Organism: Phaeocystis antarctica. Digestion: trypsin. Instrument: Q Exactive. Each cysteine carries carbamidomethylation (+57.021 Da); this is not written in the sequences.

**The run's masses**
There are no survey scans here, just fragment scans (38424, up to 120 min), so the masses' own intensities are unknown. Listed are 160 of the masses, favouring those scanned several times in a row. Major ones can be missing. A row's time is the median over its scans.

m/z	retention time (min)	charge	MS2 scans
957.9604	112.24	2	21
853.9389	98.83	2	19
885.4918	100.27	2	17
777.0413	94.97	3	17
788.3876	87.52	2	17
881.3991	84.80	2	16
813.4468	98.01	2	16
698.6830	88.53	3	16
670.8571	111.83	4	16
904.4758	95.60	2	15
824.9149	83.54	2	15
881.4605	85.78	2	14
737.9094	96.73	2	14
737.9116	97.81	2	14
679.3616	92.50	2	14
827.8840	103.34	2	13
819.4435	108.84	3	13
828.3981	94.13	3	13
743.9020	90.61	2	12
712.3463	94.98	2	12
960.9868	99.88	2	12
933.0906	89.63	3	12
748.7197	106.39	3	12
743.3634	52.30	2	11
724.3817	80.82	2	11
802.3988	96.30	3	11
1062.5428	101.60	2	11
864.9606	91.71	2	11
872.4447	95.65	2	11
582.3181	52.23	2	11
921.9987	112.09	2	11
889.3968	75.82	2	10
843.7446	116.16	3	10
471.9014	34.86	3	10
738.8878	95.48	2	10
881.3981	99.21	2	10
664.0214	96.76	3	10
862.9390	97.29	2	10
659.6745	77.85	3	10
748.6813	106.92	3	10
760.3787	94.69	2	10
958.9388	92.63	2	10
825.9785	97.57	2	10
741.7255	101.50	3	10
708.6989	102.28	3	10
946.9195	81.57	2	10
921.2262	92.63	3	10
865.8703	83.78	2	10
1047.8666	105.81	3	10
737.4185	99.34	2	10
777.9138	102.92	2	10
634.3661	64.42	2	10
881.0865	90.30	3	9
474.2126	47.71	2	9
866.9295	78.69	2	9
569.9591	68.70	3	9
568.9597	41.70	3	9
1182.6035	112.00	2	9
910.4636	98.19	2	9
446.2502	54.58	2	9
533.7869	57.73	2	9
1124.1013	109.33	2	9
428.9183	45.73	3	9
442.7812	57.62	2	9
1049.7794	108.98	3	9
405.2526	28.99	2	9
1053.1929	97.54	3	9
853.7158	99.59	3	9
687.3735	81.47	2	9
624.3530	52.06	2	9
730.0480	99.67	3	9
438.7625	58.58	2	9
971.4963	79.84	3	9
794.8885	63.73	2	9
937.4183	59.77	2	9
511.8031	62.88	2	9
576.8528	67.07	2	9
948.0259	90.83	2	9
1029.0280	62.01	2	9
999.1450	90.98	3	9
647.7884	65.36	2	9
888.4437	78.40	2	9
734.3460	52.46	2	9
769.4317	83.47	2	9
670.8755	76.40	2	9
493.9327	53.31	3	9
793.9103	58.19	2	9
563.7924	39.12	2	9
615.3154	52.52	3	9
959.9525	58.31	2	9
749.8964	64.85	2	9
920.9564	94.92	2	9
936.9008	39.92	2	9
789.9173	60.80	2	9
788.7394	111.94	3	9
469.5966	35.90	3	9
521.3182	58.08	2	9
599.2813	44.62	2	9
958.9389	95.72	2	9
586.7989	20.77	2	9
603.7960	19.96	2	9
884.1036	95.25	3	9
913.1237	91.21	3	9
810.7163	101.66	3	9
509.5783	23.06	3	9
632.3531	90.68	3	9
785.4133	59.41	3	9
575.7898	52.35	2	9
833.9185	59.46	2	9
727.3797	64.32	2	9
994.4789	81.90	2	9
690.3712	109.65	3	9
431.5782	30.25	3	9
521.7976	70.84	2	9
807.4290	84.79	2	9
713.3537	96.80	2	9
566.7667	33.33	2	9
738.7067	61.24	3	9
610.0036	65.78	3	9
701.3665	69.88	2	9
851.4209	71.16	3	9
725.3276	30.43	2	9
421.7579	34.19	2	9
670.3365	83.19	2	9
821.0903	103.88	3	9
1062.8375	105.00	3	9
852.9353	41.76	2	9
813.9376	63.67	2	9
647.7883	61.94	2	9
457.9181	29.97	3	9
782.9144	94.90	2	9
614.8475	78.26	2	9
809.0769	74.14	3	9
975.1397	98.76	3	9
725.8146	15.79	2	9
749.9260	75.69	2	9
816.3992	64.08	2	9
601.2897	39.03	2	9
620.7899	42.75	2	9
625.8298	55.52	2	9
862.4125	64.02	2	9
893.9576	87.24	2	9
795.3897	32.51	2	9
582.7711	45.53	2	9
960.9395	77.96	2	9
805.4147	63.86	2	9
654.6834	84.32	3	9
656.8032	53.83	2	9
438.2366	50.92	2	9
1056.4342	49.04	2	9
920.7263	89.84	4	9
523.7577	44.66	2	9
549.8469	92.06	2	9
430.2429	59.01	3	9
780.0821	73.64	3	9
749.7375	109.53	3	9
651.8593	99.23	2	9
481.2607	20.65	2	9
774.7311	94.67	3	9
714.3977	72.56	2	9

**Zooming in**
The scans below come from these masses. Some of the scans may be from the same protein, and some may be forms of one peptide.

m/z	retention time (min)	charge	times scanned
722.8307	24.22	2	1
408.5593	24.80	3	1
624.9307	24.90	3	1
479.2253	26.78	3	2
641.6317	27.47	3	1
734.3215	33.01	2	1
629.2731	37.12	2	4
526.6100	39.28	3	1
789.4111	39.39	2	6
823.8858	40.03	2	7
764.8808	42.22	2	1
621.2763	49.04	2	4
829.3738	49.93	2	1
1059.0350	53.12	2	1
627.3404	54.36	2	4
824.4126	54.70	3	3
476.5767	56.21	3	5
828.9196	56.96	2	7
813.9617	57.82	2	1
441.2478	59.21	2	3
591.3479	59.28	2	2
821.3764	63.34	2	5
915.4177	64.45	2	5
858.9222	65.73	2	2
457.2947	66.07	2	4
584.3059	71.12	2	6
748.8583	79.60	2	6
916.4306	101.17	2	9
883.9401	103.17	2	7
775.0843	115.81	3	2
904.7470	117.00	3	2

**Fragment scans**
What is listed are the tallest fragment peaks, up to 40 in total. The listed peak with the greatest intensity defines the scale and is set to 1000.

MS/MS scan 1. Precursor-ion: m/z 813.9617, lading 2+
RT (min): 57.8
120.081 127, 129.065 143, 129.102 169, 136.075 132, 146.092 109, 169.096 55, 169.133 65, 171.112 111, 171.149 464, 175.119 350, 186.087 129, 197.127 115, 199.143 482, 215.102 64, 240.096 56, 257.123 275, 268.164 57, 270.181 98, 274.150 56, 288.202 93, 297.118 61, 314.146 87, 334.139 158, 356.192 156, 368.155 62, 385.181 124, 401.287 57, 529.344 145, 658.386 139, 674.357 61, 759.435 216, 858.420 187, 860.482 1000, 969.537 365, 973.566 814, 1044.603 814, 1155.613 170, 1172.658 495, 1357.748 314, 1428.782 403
Peak identities: y(1) +R 175.119 | y(2) +L 288.202 | y(3) +L 401.287 | y(4) +Q 529.344 | y(5) +E 658.386 | y(6) +T 759.435 | y(7) +T 860.482 | y(8) +I 973.566 | y(9) +A 1044.603 | y(10) +Q 1172.658 | y(12) +GQ 1357.748 | y(13) +A 1428.782 | b(2) +VV 199.143 | b(3) +A 270.181 | b(10) 969.537 | a(2) 171.149 | int(AG) 129.065 | int(VA) 171.112 | int(GQ) 186.087 | int(QQ) 257.123 | int(GQQ) 314.146 | int(VAGQ) 356.192 | int(AGQQ) 385.181
Putative peptide: VVAGQQAITTEQLLR (99%)
Source protein: Uncharacterized protein (PANT1444_LOCUS19508, A0A7S0I1W4)

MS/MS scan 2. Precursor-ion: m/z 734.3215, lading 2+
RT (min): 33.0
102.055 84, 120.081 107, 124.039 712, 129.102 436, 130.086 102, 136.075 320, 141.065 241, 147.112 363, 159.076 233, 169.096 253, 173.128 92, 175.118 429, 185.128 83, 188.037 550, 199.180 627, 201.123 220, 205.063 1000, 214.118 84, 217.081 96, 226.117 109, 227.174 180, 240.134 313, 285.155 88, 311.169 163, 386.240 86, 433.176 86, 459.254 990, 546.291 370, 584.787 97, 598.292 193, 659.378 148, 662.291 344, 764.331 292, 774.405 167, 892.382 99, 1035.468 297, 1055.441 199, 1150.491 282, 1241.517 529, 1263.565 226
Peak identities: y(1) +K 147.112 | y(5) 459.254 | y(6) +S 546.291 | y(7) +L 659.378 | y(8) +D 774.405 | y(10) +TC 1035.468 | y(11) +D 1150.491 | y(12) +L 1263.565 | b(2) +GM[+15.9949] 205.063 | b(4) +LD 433.176 | y(1)-H2O 129.102 | y(1)-NH3 130.086 | b(2)-CH4SO 141.065
Putative peptide: GM[+15.9949]LDTCDLSPGGTK (90%)
Source protein: HMG box domain-containing protein (PANT1444_LOCUS9075, A0A7S0EI77)

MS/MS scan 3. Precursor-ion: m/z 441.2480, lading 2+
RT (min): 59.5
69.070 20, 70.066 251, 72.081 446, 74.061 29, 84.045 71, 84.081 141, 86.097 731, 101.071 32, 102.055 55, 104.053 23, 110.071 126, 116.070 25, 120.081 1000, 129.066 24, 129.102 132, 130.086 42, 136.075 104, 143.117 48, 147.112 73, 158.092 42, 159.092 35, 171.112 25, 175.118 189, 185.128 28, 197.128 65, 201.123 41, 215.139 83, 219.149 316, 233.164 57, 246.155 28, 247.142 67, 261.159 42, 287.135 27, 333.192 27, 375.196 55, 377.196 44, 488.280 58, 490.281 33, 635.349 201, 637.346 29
Peak identities: y(1) +R 175.118 | y(3) +AE 375.196 | y(4) +L 488.280 | y(5) +F 635.349 | b(2) +FV 247.142 | y(1)-NH3 158.092 | y(2)-NH3 287.135 | a(2) 219.149 | int(LA) 185.128 | int(FL-CO) 233.164 | int(FL) 261.159 | V immonium 72.081 | E-H2O immonium 84.045 | L/I immonium 86.097 | E immonium 102.055 | F immonium 120.081
Putative peptide: FVFLAER (65%); anything else (35%)
Source protein: Uncharacterized protein (PANT1444_LOCUS19508, A0A7S0I1W4), if the peptide is right

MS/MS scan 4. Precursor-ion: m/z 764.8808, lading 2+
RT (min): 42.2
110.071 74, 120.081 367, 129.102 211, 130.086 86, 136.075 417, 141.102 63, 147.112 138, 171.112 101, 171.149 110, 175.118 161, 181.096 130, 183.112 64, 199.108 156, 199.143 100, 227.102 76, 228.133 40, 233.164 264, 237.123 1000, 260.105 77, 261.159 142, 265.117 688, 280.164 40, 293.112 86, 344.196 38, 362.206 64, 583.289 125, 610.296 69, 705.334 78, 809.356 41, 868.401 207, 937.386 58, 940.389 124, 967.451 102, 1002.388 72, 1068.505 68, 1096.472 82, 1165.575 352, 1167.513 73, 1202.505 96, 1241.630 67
Peak identities: y(1) +K 147.112 | y(6) 705.334 | y(7) +Y 868.401 | y(10) +PTV 1165.575 | y(10)^2+ 583.289 | b(2) +TY 265.117 | y(1)-H2O 129.102 | y(1)-NH3 130.086 | a(2) 237.123 | int(PT-CO) 171.112 | int(PT-H2O) 181.096 | int(PT) 199.108 | Y immonium 136.075
Putative peptide: TYVPTVYTEEQAK (99%)
Source protein: Dynein heavy chain tail domain-containing protein (PANT1444_LOCUS1517, A0A7S0H9S9)

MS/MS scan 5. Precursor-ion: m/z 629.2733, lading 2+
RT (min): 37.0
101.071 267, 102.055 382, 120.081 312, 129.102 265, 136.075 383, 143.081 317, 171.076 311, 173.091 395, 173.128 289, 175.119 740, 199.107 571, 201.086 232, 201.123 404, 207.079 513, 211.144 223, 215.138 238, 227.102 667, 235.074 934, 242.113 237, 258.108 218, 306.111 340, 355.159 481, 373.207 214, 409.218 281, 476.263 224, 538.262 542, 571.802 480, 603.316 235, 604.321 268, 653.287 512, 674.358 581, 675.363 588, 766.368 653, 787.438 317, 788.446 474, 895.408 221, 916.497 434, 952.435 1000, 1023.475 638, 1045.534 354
Peak identities: y(1) +R 175.119 | y(3) +SF 409.218 | y(4) +E 538.262 | y(5) +D 653.287 | y(6) +L 766.368 | y(7) +E 895.408 | y(8) +G 952.435 | y(9) +A 1023.475 | b(2) +M[+15.9949]S 235.074 | b(3) +A 306.111 | b(2)-CH4SO 171.076 | b(3)-CH4SO 242.113 | a(2) 207.079 | int(AGE) 258.108 | E immonium 102.055 | F immonium 120.081
Putative peptide: M[+15.9949]SAGELDESFR (99%)
Source protein: Uncharacterized protein (PANT1444_LOCUS21128, A0A7S0I5H1)

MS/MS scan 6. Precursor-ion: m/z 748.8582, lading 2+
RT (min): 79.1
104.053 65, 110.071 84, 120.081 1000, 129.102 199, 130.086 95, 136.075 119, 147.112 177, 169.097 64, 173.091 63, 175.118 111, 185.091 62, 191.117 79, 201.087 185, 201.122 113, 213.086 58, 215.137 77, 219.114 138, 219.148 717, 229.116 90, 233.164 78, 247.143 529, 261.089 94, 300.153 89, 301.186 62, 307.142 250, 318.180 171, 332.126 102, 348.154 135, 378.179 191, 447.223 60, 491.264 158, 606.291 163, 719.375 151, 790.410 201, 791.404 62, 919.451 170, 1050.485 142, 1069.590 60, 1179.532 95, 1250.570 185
Peak identities: y(1) +K 147.112 | y(2) +C 307.142 | y(3) +A 378.179 | y(4) +L 491.264 | y(5) +D 606.291 | y(6) +L 719.375 | y(7) +A 790.410 | y(8) +E 919.451 | y(9) +M 1050.485 | y(10) +E 1179.532 | y(11) +A 1250.570 | b(2) +VF 247.143 | b(3) +A 318.180 | b(4) +E 447.223 | y(1)-H2O 129.102 | y(1)-NH3 130.086 | a(2) 219.148 | int(AE-CO) 173.091 | int(FA-CO) 191.117 | int(AE) 201.087 | int(LD-CO) 201.122 | int(FA) 219.114 | int(LD) 229.116 | int(EM) 261.089 | int(ALD) 300.153 | int(AEM) 332.126 | int(FAE) 348.154 | M immonium 104.053 | F immonium 120.081
Putative peptide: VFAEMEALDLACK (99%)
Source protein: Uncharacterized protein (PANT1444_LOCUS2509, A0A7S0HBH7)

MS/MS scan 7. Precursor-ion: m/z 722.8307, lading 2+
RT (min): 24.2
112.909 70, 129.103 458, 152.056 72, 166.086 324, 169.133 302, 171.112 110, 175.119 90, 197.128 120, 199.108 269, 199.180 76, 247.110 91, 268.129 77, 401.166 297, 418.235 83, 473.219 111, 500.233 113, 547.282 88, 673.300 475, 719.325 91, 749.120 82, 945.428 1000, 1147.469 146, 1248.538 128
Peak identities: y(1) +R 175.119 | y(4) +SVG 418.235 | y(5) +E 547.282 | y(7) +GD 719.325 | y(9) +PE 945.428 | y(9)^2+ 473.219 | y(11) +SD 1147.469 | y(12) +T 1248.538 | y(13)^2+ +P 673.300 | b(2) +VP 197.128 | b(5) +TSD 500.233 | a(2) 169.133 | int(PT-CO) 171.112 | int(PT) 199.108 | int(PTSD) 401.166
Putative peptide: VPTSDPEGDESVGR (99%)
Source protein: Uncharacterized protein (PANT1444_LOCUS14176, A0A7S0HUB5)

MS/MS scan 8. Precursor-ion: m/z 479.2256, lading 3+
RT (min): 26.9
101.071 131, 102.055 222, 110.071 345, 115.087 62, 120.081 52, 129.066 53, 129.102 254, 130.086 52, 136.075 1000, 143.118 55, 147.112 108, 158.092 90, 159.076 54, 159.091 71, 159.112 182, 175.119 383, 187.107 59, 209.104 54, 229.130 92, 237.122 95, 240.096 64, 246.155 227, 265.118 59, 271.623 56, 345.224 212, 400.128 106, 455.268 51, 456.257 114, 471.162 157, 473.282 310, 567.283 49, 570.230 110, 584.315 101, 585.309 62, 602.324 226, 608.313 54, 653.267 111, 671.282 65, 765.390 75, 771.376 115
Peak identities: y(1) +R 175.119 | y(2) +A 246.155 | y(3) +V 345.224 | y(4) +Q 473.282 | y(5) +E 602.324 | y(6) +Y 765.390 | b(3) +DM[+15.9949]H 400.128 | b(4) +A 471.162 | b(5) +V 570.230 | b(6) +T 671.282 | y(1)-NH3 158.092 | y(2)-NH3 229.130 | y(4)-H2O 455.268 | y(4)-NH3 456.257 | y(5)-H2O 584.315 | b(6)-H2O 653.267 | int(HA) 209.104 | int(TY-CO) 237.122 | int(TY) 265.118 | Q immonium 101.071 | E immonium 102.055 | H immonium 110.071 | Y immonium 136.075
Putative peptide: DM[+15.9949]HAVTYEQVAR (99%)
Source protein: Uncharacterized protein (PANT1444_LOCUS19508, A0A7S0I1W4)

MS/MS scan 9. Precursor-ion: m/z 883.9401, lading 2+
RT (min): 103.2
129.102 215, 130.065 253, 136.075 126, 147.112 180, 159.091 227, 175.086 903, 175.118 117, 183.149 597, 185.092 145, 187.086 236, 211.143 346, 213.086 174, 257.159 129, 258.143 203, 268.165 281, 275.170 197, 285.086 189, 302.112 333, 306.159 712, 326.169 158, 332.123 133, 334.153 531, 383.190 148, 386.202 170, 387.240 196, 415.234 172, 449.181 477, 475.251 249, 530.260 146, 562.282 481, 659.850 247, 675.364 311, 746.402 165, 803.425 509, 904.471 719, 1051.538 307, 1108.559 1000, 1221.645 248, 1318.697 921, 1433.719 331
Peak identities: y(1) +K 147.112 | y(2) +Q 275.170 | y(4) +AE 475.251 | y(5) +S 562.282 | y(6) +L 675.364 | y(7) +A 746.402 | y(8) +G 803.425 | y(9) +T 904.471 | y(10) +F 1051.538 | y(11) +G 1108.559 | y(12) +L 1221.645 | y(13) +P 1318.697 | y(13)^2+ 659.850 | y(14) +D 1433.719 | b(2) +FW 334.153 | b(3) +D 449.181 | y(1)-H2O 129.102 | y(2)-H2O 257.159 | y(2)-NH3 258.143 | y(3)-H2O 386.202 | a(2) 306.159 | int(PL-CO) 183.149 | int(DP-CO) 185.092 | int(PL) 211.143 | int(DP) 213.086 | int(PLG) 268.165 | int(WD) 302.112 | int(DPL) 326.169 | int(DPLG) 383.190 | int(PLGF) 415.234 | W immonium 159.091
Putative peptide: FWDPLGFTGALSAEQK (99%)
Source protein: Uncharacterized protein (PANT1444_LOCUS8826, A0A7S0HJ62)

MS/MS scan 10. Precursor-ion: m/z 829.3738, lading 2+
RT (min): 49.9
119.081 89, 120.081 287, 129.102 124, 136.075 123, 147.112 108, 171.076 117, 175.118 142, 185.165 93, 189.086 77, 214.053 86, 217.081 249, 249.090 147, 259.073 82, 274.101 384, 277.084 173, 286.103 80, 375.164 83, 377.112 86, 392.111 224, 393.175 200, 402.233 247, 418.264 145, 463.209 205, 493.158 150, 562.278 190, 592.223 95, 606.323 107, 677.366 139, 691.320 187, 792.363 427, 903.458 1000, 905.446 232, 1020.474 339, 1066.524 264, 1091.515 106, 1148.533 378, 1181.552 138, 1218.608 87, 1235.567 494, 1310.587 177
Peak identities: y(1) +K 147.112 | y(4) +SAL 418.264 | y(6) +GM 606.323 | y(7) +A 677.366 | y(9) +PE 903.458 | y(10) +Y 1066.524 | y(11) +D 1181.552 | y(12) +E 1310.587 | b(5) 592.223 | y(1)-H2O 129.102 | int(M[+15.9949]ED) 392.111 | int(TM[+15.9949]ED) 493.158 | Y immonium 136.075
Putative peptide: VTM[+15.9949]EDYPEAGMSALK (99%)
Source protein: Uncharacterized protein (PANT1444_LOCUS21128, A0A7S0I5H1)

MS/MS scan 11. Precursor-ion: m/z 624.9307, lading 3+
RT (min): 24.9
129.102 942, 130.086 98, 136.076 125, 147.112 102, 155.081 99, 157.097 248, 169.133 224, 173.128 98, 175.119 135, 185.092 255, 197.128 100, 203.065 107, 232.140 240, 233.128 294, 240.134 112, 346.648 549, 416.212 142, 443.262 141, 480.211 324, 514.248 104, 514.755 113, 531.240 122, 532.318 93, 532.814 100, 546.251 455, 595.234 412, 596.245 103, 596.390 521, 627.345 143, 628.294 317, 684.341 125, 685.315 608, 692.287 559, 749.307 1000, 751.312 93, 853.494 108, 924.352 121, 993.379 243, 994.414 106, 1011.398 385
Peak identities: y(1) +K 147.112 | y(4) +GM[+15.9949]E 480.211 | y(5) +D 595.234 | y(6) +P 692.287 | y(6)^2+ 346.648 | y(7) +G 749.307 | b(8) 924.352 | b(9) +S 1011.398 | y(1)-H2O 129.102 | y(1)-NH3 130.086 | y(4)-CH4SO 416.212 | y(5)-CH4SO 531.240 | y(6)-CH4SO 628.294 | y(7)-CH4SO 685.315 | b(9)-H2O 993.379
Putative peptide: FKDSEDSDSIGPDGM[+15.9949]EK (90%)
Source protein: Defective in cullin neddylation protein (PANT1444_LOCUS13943, A0A7S0EY19)

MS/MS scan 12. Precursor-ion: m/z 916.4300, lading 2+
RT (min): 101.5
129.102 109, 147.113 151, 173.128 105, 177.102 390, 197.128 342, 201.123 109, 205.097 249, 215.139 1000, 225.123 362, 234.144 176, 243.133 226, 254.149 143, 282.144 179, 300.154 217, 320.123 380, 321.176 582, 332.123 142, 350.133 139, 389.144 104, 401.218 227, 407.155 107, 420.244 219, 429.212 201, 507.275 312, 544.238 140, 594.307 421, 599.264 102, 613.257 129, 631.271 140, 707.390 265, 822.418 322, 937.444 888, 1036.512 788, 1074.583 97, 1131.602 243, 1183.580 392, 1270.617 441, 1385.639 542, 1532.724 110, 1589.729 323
Peak identities: none
Putative peptide: unknown

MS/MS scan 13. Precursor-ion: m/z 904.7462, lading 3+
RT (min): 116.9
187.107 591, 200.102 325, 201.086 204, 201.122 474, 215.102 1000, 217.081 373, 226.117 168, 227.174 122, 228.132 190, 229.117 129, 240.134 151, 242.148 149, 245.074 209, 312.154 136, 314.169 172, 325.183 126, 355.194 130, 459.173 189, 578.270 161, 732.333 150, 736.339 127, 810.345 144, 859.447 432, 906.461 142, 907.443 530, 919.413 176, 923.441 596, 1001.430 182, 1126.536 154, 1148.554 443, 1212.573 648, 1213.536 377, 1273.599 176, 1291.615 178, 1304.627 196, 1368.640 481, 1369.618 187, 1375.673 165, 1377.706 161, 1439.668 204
Peak identities: none
Putative peptide: unidentified

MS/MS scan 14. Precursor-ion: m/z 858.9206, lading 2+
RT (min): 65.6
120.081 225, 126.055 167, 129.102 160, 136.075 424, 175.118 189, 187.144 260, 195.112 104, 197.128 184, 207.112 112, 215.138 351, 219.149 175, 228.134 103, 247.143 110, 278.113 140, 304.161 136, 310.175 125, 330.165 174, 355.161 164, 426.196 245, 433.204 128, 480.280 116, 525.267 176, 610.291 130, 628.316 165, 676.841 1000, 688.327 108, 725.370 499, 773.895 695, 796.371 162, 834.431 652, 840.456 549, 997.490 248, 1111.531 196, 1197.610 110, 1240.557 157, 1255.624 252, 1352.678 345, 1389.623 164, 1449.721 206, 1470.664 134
Peak identities: y(2) +YK 310.175 | y(4) +AV 480.280 | y(7) +PEQ 834.431 | y(8) +Y 997.490 | y(9) +N 1111.531 | y(11) +DY 1389.623 | b(2) +IT 215.138 | y(1)-H2O 129.102 | b(2)-H2O 197.128 | a(2) 187.144 | int(TLD) 330.165 | int(PEQ) 355.161 | int(PEQA) 426.196 | int(PEQAV) 525.267 | int(PEQAVY) 688.327 | Y immonium 136.075
Putative peptide: ITLDYNYPEQAVYK (90%)
Source protein: Uncharacterized protein (PANT1444_LOCUS16718, A0A7S0F428)

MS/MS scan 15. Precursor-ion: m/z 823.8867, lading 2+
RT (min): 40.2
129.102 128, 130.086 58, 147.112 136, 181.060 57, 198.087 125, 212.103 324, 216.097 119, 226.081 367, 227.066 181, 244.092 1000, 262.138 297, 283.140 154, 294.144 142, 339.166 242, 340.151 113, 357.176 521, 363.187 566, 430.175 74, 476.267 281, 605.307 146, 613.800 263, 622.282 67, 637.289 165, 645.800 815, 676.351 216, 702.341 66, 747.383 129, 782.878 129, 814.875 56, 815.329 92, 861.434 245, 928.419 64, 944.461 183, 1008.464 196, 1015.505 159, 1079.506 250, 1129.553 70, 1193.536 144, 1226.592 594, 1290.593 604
Peak identities: y(1) +K 147.112 | y(2) +D 262.138 | y(3) +T 363.187 | y(4) +I 476.267 | y(5) +E 605.307 | y(6) +A 676.351 | y(7) +A 747.383 | y(8) +N 861.434 | y(9) +M[+15.9949] 1008.464 | y(10) +A 1079.506 | y(11) +N 1193.536 | y(12) +P 1290.593 | y(12)^2+ 645.800 | y(13)^2+ +L 702.341 | b(2) +QD 244.092 | b(3) +L 357.176 | y(1)-H2O 129.102 | y(1)-NH3 130.086 | y(9)-CH4SO 944.461 | y(10)-CH4SO 1015.505 | y(12)-CH4SO 1226.592 | y(12)-CH4SO^2+ 613.800 | y(12)-NH3^2+ 637.289 | b(2)-H2O 226.081 | b(2)-NH3 227.066 | b(3)-H2O 339.166 | b(3)-NH3 340.151 | b(6)-NH3 622.282 | a(2) 216.097 | parent-H2O^2+ 814.875 | int(PN) 212.103 | int(PNA) 283.140 | int(PNAM[+15.9949]) 430.175
Putative peptide: QDLPNAM[+15.9949]NAAEITDK (99%)
Source protein: ADP-ribosylation factor (PANT1444_LOCUS10660, A0A7S0EN13)

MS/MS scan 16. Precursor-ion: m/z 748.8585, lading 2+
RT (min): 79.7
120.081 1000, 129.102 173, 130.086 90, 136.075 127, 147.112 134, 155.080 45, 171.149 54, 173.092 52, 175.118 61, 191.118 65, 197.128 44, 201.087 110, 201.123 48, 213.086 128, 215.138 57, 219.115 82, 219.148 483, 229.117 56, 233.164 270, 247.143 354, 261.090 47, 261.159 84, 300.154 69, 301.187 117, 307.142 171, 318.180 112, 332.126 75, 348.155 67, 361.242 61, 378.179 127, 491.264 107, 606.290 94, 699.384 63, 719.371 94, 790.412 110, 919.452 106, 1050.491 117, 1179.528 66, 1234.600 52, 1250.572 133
The same precursor as scan 6. Recurring here: scan 6's y(4), y(5), y(6), y(7), y(8), y(9), y(10) and y(11).
Peak identities: y(1) +K 147.112 | y(2) +C 307.142 | y(3) +A 378.179 | y(4) +L 491.264 | y(5) +D 606.290 | y(6) +L 719.371 | y(7) +A 790.412 | y(8) +E 919.452 | y(9) +M 1050.491 | y(10) +E 1179.528 | y(11) +A 1250.572 | b(2) +VF 247.143 | b(3) +A 318.180 | y(1)-H2O 129.102 | y(1)-NH3 130.086 | a(2) 219.148 | int(AE-CO) 173.092 | int(AE) 201.087 | int(LD-CO) 201.123 | int(LD) 229.117 | int(EM) 261.090 | int(ALD) 300.154 | int(AEM) 332.126 | int(FAE) 348.155 | F immonium 120.081
Putative peptide: VFAEMEALDLACK (99%)
Source protein: Uncharacterized protein (PANT1444_LOCUS2509, A0A7S0HBH7)

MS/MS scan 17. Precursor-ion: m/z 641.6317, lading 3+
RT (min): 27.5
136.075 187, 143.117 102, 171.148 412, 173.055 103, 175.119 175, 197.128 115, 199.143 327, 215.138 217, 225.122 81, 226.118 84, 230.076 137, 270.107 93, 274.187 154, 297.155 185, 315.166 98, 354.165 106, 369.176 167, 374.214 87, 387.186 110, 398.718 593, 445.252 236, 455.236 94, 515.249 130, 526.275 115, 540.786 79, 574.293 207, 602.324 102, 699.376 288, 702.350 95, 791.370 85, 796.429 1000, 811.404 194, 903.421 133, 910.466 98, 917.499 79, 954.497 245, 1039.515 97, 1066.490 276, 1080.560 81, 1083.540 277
Peak identities: y(1) +R 175.119 | y(3) +AQ 374.214 | y(4) +A 445.252 | y(5) +E 574.293 | y(6) +Q 702.350 | y(8) +SN 903.421 | y(9) +Y 1066.490 | b(2) +GD 173.055 | b(3) +G 230.076 | Y immonium 136.075
Putative peptide: GDGLGDDKVYSNQEAAQR (99%)
Source protein: Calponin-homology (CH) domain-containing protein (PANT1444_LOCUS13318, A0A7S0EW11)

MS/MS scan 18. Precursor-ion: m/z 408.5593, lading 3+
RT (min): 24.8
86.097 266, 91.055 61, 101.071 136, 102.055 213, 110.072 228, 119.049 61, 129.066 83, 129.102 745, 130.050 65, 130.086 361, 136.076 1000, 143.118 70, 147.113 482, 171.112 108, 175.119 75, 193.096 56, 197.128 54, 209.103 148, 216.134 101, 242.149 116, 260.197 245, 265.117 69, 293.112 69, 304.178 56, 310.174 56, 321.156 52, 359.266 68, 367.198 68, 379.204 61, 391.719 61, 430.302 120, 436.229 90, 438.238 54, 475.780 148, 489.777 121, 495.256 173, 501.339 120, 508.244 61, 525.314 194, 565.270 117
Peak identities: y(1) +K 147.113 | y(2) +L 260.197 | y(3) +V 359.266 | y(4) +A 430.302 | y(5) +A 501.339 | b(2) +SK 216.134 | b(4) +YE 508.244 | y(1)-H2O 129.102 | y(1)-NH3 130.086 | int(AV-CO) 143.118 | int(AV) 171.112 | int(AAV) 242.149 | int(YE-CO) 265.117 | int(YE) 293.112 | L/I immonium 86.097 | Q immonium 101.071 | E immonium 102.055 | Y immonium 136.076
Putative peptide: SKYESQAAVLK (99%)
Source protein: HMG box domain-containing protein (PANT1444_LOCUS9075, A0A7S0EI77)
Probably mixed in: HAIGGEYGAGYK (3+), giving b(2) 209.103 | y(2) 310.174 | y(3) 367.198 | b(5) 436.229 | y(4) 438.238 | y(5) 495.256 | b(6) 565.270

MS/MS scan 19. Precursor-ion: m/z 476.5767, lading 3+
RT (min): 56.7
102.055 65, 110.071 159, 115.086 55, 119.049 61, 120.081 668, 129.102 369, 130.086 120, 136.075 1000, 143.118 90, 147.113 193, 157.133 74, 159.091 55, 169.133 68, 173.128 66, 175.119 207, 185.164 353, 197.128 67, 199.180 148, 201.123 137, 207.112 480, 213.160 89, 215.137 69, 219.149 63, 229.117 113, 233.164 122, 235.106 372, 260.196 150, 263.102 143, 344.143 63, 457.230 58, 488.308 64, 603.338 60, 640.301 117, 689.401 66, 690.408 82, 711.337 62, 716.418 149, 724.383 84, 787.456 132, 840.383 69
Peak identities: y(1) +K 147.113 | y(6) 640.301 | y(7) +A 711.337 | y(8) +E 840.383 | b(2) +LV 213.160 | y(1)-H2O 129.102 | y(1)-NH3 130.086 | a(2) 185.164 | E immonium 102.055 | H immonium 110.071 | F immonium 120.081
Putative peptide: LVDFLEAPHDSGK (90%)
Source protein: HMG box domain-containing protein (PANT1444_LOCUS9075, A0A7S0EI77)

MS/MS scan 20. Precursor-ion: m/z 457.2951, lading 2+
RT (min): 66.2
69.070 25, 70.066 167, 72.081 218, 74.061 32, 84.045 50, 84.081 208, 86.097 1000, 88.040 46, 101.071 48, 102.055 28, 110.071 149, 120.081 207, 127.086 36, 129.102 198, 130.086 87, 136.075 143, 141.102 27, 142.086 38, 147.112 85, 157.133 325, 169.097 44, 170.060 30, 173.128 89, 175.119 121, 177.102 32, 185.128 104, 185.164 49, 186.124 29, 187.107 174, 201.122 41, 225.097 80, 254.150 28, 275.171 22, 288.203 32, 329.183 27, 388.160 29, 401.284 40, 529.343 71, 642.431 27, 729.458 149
Peak identities: y(1) +R 175.119 | y(2) +I 288.203 | y(3) +L 401.284 | y(4) +Q 529.343 | y(5) +L 642.431 | y(6) +S 729.458 | b(2) +AL 185.128 | b(3)-H2O 254.150 | a(2) 157.133 | int(LS-CO) 173.128 | int(LS) 201.122 | int(SLQ) 329.183 | Q-NH3 immonium 84.045 | L/I immonium 86.097 | Q immonium 101.071
Putative peptide: ALSLQLIR (99%)
Source protein: PCI domain-containing protein (PANT1444_LOCUS17592, A0A7S0HX07)

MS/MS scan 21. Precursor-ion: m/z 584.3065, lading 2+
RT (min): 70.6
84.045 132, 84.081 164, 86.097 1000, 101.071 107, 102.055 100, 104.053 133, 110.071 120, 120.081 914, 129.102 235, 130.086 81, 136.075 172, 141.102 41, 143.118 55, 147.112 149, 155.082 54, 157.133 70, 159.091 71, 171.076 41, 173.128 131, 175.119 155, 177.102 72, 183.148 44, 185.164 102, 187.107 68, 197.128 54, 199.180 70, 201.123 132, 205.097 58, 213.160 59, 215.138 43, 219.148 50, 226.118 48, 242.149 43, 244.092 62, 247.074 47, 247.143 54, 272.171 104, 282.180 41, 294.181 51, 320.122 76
Peak identities: y(1) +K 147.112 | y(2) +F 294.181 | b(2) +FG 205.097 | b(3) +D 320.122 | y(1)-H2O 129.102 | y(1)-NH3 130.086 | a(2) 177.102 | int(IV-CO) 185.164 | int(IV) 213.160 | int(VF-CO) 219.148 | int(EN) 244.092 | int(VF) 247.143 | E-H2O immonium 84.045 | K-NH3 immonium 84.081 | L/I immonium 86.097 | E immonium 102.055 | F immonium 120.081
Putative peptide: FGDVENIVFK (90%)
Source protein: HMG box domain-containing protein (PANT1444_LOCUS9075, A0A7S0EI77)

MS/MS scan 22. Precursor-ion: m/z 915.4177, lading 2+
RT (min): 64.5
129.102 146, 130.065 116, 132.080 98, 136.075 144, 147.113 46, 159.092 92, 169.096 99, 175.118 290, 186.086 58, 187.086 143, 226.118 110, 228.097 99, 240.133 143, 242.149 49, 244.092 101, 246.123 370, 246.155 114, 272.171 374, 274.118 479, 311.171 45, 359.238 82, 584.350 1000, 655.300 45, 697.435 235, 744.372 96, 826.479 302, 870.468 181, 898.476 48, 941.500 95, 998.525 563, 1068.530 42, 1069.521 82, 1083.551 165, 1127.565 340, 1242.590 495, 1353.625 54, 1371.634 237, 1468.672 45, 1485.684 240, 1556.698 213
Peak identities: y(1) +R 175.118 | y(2) +A 246.155 | y(3) +L 359.238 | y(5) +PQ 584.350 | y(6) +L 697.435 | y(7) +E 826.479 | y(8) +D 941.500 | y(9) +G 998.525 | y(10) +E 1127.565 | y(11) +D 1242.590 | y(12) +E 1371.634 | y(13) +N 1485.684 | y(14) +A 1556.698 | b(2) +SW 274.118 | y(12)-H2O 1353.625 | a(2) 246.123 | int(AN) 186.086 | int(PQ) 226.118 | int(QL) 242.149 | int(NE) 244.092 | W immonium 159.092
Putative peptide: SWANEDEGDELPQLAR (99%)
Source protein: eIF3a PCI domain-containing protein (PANT1444_LOCUS7177, A0A7S0EDE4)

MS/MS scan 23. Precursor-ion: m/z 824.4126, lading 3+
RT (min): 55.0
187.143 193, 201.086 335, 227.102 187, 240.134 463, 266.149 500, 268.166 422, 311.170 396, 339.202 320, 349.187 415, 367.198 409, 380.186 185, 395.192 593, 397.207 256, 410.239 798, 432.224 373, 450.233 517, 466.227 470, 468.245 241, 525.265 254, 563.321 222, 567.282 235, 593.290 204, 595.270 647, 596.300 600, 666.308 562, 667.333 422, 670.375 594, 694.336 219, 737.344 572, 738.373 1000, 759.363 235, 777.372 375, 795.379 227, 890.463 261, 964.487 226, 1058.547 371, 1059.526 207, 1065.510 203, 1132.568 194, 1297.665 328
Peak identities: y(7) 670.375 | b(3) +AAP 240.134 | b(4) +A 311.170 | b(5) +V 410.239 | b(7) +EQ 667.333 | b(8) +A 738.373 | b(12) 1132.568 | int(APP) 266.149 | int(PAV) 268.166 | int(APAV) 339.202 | int(TPPA) 367.198 | int(PPAE) 395.192 | int(PAVE) 397.207 | int(PPAEA) 466.227 | int(PPATT) 468.245 | int(PAVEQ) 525.265 | int(PETPPA) 593.290 | int(PPAEAE) 595.270 | int(PAVEQA) 596.300
Putative peptide: AAPAVEQAPPAEAEAAPETPPATTIA (90%)
Source protein: Uncharacterized protein (PANT1444_LOCUS11503, A0A7S0ER98)

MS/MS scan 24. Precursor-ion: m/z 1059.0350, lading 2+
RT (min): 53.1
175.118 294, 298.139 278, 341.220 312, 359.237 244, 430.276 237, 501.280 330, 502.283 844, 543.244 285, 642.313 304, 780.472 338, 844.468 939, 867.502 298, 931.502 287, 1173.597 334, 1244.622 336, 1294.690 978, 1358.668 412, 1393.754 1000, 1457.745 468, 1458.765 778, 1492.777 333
Peak identities: y(1) +R 175.118 | y(3) +AI 359.237 | y(4) +A 430.276 | y(8) 844.468 | y(9) +S 931.502 | y(11) +NQ 1173.597 | y(12) +A 1244.622 | y(13) +N 1358.668 | y(14) +V 1457.745 | y(8)-CH4SO 780.472 | y(9)-CH4SO 867.502 | y(14)-CH4SO 1393.754 | b(6)-H2O 543.244 | b(7)-H2O 642.313
Putative peptide: ETATSAVVNANQSPGM[+15.9949]LAAIR (90%)
Source protein: Malate dehydrogenase (PANT1444_LOCUS4960, A0A7S0E7G3)

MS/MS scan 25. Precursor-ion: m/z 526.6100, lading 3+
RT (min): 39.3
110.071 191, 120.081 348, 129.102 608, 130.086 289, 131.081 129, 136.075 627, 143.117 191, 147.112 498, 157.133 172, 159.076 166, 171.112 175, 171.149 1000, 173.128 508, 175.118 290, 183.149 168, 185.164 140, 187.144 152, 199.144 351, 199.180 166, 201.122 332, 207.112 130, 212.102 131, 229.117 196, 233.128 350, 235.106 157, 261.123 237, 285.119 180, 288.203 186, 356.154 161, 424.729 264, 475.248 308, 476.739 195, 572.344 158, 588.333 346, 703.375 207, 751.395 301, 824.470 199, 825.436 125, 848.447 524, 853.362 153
Peak identities: y(1) +K 147.112 | y(4) +DNV 475.248 | y(5) +I 588.333 | y(6) +Y 751.395 | y(7) +P 848.447 | y(7)^2+ 424.729 | b(2) +VV 199.144 | y(1)-H2O 129.102 | y(1)-NH3 130.086 | a(2) 171.149 | int(GT-CO) 131.081 | int(GT) 159.076 | int(ID-CO) 201.122 | int(ID) 229.117 | int(PY-CO) 233.128 | int(PY) 261.123 | Y immonium 136.075
Putative peptide: VVSGGTAGTPYIDNVK (90%)
Source protein: Uncharacterized protein (PANT1444_LOCUS2509, A0A7S0HBH7)

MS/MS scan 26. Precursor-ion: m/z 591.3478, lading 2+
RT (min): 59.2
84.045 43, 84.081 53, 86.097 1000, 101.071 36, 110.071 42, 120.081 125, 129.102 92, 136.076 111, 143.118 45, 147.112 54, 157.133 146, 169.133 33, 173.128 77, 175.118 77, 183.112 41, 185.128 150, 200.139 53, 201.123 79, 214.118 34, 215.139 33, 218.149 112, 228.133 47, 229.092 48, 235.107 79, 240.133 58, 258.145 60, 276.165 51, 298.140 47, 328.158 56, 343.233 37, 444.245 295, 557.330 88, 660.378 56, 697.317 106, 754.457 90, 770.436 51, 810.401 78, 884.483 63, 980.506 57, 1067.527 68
Peak identities: y(1) +K 147.112 | y(2) +A 218.149 | y(4) +PE 444.245 | y(5) +L 557.330 | y(7) +NV 770.436 | y(8) +N 884.483 | b(2) +LA 185.128 | y(1)-H2O 129.102 | y(2)-H2O 200.139 | y(2)-NH3 201.123 | a(2) 157.133 | int(NV) 214.118 | int(IN) 228.133 | int(NN) 229.092 | int(PEA) 298.140 | int(NNV) 328.158 | E-H2O immonium 84.045 | K-NH3 immonium 84.081 | L/I immonium 86.097
Putative peptide: LAINNVLPEAK (99%)
Source protein: Uncharacterized protein (PANT1444_LOCUS2509, A0A7S0HBH7)

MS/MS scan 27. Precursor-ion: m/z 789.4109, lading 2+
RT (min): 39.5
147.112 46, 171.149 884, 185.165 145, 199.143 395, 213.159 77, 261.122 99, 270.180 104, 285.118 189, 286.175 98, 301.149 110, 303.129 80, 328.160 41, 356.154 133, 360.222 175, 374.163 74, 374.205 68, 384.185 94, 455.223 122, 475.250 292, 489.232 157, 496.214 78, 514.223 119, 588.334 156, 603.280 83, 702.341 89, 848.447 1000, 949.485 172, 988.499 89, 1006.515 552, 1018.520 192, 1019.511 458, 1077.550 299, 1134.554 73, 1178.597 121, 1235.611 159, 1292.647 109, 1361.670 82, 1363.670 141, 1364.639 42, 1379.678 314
The same neutral mass as scan 25, in a different charge state and at about the same time. Recurring here: that scan's b(2), y(1), y(4), y(5) and y(7).
Peak identities: y(1) +K 147.112 | y(3) +NV 360.222 | y(4) +D 475.250 | y(5) +I 588.334 | y(7) +PY 848.447 | y(8) +T 949.485 | y(9) +G 1006.515 | y(10) +A 1077.550 | y(11) +T 1178.597 | y(12) +G 1235.611 | y(13) +G 1292.647 | y(14) +S 1379.678 | b(2) +VV 199.143 | b(3) +S 286.175 | y(9)-H2O 988.499 | y(14)-H2O 1361.670 | a(2) 171.149 | int(PY) 261.122 | int(VSGG) 301.149 | int(SGGT) 303.129 | int(PYI) 374.205 | int(PYID) 489.232 | int(PYIDNV) 702.341
Putative peptide: VVSGGTAGTPYIDNVK (99%)
Source protein: Uncharacterized protein (PANT1444_LOCUS2509, A0A7S0HBH7)

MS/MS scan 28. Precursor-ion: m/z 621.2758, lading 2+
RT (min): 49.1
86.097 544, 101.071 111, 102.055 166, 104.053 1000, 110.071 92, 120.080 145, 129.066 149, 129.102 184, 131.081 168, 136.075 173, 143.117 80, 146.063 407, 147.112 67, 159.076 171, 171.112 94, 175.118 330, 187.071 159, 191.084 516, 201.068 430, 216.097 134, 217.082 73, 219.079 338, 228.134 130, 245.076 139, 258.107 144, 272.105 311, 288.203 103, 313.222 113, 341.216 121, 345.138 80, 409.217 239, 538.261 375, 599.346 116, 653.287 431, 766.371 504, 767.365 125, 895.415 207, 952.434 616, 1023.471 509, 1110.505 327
Against scan 5, this peptide measures about 15.99 Da lighter. The peaks in common include that scan's y(1), y(3), y(4), y(5), y(6), y(7), y(8) and y(9). Shifted by that mass: that scan's b(2) to 219.079.
Peak identities: y(1) +R 175.118 | y(3) +SF 409.217 | y(4) +E 538.261 | y(5) +D 653.287 | y(6) +L 766.371 | y(7) +E 895.415 | y(8) +G 952.434 | y(9) +A 1023.471 | y(10) +S 1110.505 | b(2) +MS 219.079 | b(2)-H2O 201.068 | b(3)-H2O 272.105 | a(2) 191.084 | int(AG-CO) 101.071 | int(AG) 129.066 | int(SA-CO) 131.081 | int(SA) 159.076 | int(GE) 187.071 | int(SAG) 216.097 | int(ES) 217.082 | int(DE) 245.076 | int(AGE) 258.107 | int(SAGE) 345.138 | L/I immonium 86.097 | E immonium 102.055 | M immonium 104.053 | F immonium 120.080
Putative peptide: MSAGELDESFR (99%)
Source protein: Uncharacterized protein (PANT1444_LOCUS21128, A0A7S0I5H1)

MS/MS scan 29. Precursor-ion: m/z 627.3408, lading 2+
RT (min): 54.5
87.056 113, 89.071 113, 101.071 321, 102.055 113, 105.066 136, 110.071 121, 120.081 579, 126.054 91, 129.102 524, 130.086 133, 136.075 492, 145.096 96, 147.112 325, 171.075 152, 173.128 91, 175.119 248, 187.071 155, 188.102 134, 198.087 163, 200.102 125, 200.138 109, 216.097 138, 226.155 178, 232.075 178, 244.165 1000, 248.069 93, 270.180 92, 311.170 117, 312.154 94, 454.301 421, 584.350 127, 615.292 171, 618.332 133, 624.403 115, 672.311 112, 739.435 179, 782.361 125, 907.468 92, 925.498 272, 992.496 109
Peak identities: none
Putative peptide: none found

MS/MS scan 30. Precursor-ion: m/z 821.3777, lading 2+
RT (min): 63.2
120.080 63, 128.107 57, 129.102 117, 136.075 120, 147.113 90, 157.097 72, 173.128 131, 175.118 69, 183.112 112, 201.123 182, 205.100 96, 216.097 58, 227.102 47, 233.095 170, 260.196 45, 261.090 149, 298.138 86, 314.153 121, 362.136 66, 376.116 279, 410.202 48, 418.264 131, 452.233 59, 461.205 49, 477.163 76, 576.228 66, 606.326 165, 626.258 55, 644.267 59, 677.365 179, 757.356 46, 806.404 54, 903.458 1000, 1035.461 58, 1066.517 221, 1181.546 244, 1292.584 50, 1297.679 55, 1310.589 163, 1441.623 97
Compared with scan 10, the neutral mass is about 15.99 Da lighter. Shared peaks include scan 10's y(1), y(4), y(6), y(7), y(9), y(10), y(11) and y(12). Moved by the same mass: scan 10's b(5) to 576.228.
Peak identities: y(1) +K 147.113 | y(2) +L 260.196 | y(4) +SA 418.264 | y(6) +GM 606.326 | y(7) +A 677.365 | y(8) +E 806.404 | y(9) +P 903.458 | y(9)^2+ 452.233 | y(10) +Y 1066.517 | y(11) +D 1181.546 | y(12) +E 1310.589 | y(13) +M 1441.623 | b(2) +VT 201.123 | b(4) +ME 461.205 | b(5) +D 576.228 | y(1)-H2O 129.102 | y(12)-H2O 1292.584 | b(2)-H2O 183.112 | b(3)-H2O 314.153 | a(2) 173.128 | int(TM-CO) 205.100 | int(PE) 227.102 | int(TM) 233.095 | int(ME) 261.090 | int(PEA) 298.138 | int(TME) 362.136 | int(MED) 376.116 | int(TMED) 477.163 | Y immonium 136.075
Putative peptide: VTMEDYPEAGMSALK (99%)
Source protein: Uncharacterized protein (PANT1444_LOCUS21128, A0A7S0I5H1)

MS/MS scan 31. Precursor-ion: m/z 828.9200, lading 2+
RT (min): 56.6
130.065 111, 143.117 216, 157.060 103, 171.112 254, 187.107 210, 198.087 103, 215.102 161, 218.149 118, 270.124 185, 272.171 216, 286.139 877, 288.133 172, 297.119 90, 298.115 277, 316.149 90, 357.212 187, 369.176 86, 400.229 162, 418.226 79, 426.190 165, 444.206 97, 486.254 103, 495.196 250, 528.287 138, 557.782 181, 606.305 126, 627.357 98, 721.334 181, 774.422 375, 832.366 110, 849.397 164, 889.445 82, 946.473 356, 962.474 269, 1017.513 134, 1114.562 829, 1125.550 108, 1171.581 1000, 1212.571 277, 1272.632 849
Peak identities: y(4) 400.229 | b(1) +[+42.0106]-K 171.112 | b(2) +D 286.139 | b(9)-NH3 1125.550 | a(1) 143.117
Putative peptide: [+42.0106]-KDLM[+15.9949]VHGFRDGPAR (25%); anything else (75%)
Source protein: Hexosyltransferase (PANT1444_LOCUS13745, A0A7S0HMX4), if the peptide is right
Probably mixed in: EWQSYLQDSTAEAK (2+), giving y(2) 218.149 | y(4) 418.226 | y(6) 606.305 | y(7) 721.334 | y(8) 849.397 | y(9) 962.474 | y(11) 1212.571

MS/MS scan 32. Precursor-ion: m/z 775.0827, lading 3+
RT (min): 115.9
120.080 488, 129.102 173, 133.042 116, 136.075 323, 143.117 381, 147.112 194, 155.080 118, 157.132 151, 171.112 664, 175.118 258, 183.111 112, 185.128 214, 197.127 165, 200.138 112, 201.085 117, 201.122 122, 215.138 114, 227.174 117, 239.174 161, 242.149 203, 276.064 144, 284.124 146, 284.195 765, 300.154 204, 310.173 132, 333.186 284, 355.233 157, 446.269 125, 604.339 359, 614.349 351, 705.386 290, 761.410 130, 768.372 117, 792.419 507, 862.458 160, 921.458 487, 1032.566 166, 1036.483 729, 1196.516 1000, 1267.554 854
Peak identities: none
Putative peptide: none found

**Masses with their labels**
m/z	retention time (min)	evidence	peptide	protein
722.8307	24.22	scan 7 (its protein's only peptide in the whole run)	VPTSDPEGDESVGR	Uncharacterized protein (A0A7S0HUB5) (rests on one peptide)
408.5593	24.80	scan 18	SKYESQAAVLK	HMG box domain-containing protein (A0A7S0EI77)
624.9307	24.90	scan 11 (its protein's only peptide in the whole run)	FKDSEDSDSIGPDGM[+15.9949]EK	Defective in cullin neddylation protein (A0A7S0EY19) (rests on one peptide)
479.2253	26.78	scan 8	DM[+15.9949]HAVTYEQVAR	Uncharacterized protein (A0A7S0I1W4)
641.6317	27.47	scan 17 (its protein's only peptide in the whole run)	GDGLGDDKVYSNQEAAQR	Calponin-homology (CH) domain-containing protein (A0A7S0EW11) (rests on one peptide)
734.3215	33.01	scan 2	GM[+15.9949]LDTCDLSPGGTK	HMG box domain-containing protein (A0A7S0EI77)
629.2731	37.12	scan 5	M[+15.9949]SAGELDESFR	Uncharacterized protein (A0A7S0I5H1)
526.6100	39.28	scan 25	VVSGGTAGTPYIDNVK	Uncharacterized protein (A0A7S0HBH7)
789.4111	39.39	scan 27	VVSGGTAGTPYIDNVK	Uncharacterized protein (A0A7S0HBH7)
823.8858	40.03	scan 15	QDLPNAM[+15.9949]NAAEITDK	ADP-ribosylation factor (A0A7S0EN13)
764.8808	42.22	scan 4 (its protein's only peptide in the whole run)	TYVPTVYTEEQAK	Dynein heavy chain tail domain-containing protein (A0A7S0H9S9) (rests on one peptide)
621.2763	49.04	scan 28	MSAGELDESFR	Uncharacterized protein (A0A7S0I5H1)
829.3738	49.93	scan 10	VTM[+15.9949]EDYPEAGMSALK	Uncharacterized protein (A0A7S0I5H1)
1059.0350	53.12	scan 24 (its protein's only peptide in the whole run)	ETATSAVVNANQSPGM[+15.9949]LAAIR	Malate dehydrogenase (A0A7S0E7G3) (rests on one peptide)
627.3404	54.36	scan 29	not assigned	-
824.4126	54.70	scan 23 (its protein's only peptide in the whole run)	AAPAVEQAPPAEAEAAPETPPATTIA	Uncharacterized protein (A0A7S0ER98) (rests on one peptide)
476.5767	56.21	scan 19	LVDFLEAPHDSGK	HMG box domain-containing protein (A0A7S0EI77)
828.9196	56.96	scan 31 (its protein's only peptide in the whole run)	[+42.0106]-KDLM[+15.9949]VHGFRDGPAR (only a guess)	Hexosyltransferase (A0A7S0HMX4), if the peptide is right (rests on one peptide)
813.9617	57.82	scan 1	VVAGQQAITTEQLLR	Uncharacterized protein (A0A7S0I1W4)
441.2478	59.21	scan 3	FVFLAER (uncertain)	Uncharacterized protein (A0A7S0I1W4), if the peptide is right
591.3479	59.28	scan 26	LAINNVLPEAK	Uncharacterized protein (A0A7S0HBH7)
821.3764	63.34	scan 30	VTMEDYPEAGMSALK	Uncharacterized protein (A0A7S0I5H1)
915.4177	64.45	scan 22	SWANEDEGDELPQLAR	eIF3a PCI domain-containing protein (A0A7S0EDE4)
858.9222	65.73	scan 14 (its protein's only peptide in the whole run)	ITLDYNYPEQAVYK	Uncharacterized protein (A0A7S0F428) (rests on one peptide)
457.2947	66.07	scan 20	ALSLQLIR	PCI domain-containing protein (A0A7S0HX07)
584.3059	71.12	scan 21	FGDVENIVFK	HMG box domain-containing protein (A0A7S0EI77)
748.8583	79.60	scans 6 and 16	VFAEMEALDLACK	Uncharacterized protein (A0A7S0HBH7)
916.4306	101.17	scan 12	not assigned	-
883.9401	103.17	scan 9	FWDPLGFTGALSAEQK	Uncharacterized protein (A0A7S0HJ62)
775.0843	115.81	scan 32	not assigned	-
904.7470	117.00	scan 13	not assigned	-

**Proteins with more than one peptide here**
- Scans 1 and 8: 2 peptides of Uncharacterized protein (PANT1444_LOCUS19508, A0A7S0I1W4). These scans cover residues 283-297 and 311-322 of its 557 residues. Scan 3 may belong here too.
- Scans 2, 18, 19 and 21: 4 peptides of HMG box domain-containing protein (PANT1444_LOCUS9075, A0A7S0EI77). These scans cover residues 55-64, 128-141, 148-160 and 244-254 of its 304 residues.
- Scans 5, 10, 28 and 30: 2 peptides of Uncharacterized protein (PANT1444_LOCUS21128, A0A7S0I5H1). These scans cover residues 35-45 and 83-97 of its 106 residues.
- Scans 6, 16, 25, 26 and 27: 3 peptides of Uncharacterized protein (PANT1444_LOCUS2509, A0A7S0HBH7). These scans cover residues 80-95, 161-171 and 182-194 of its 220 residues.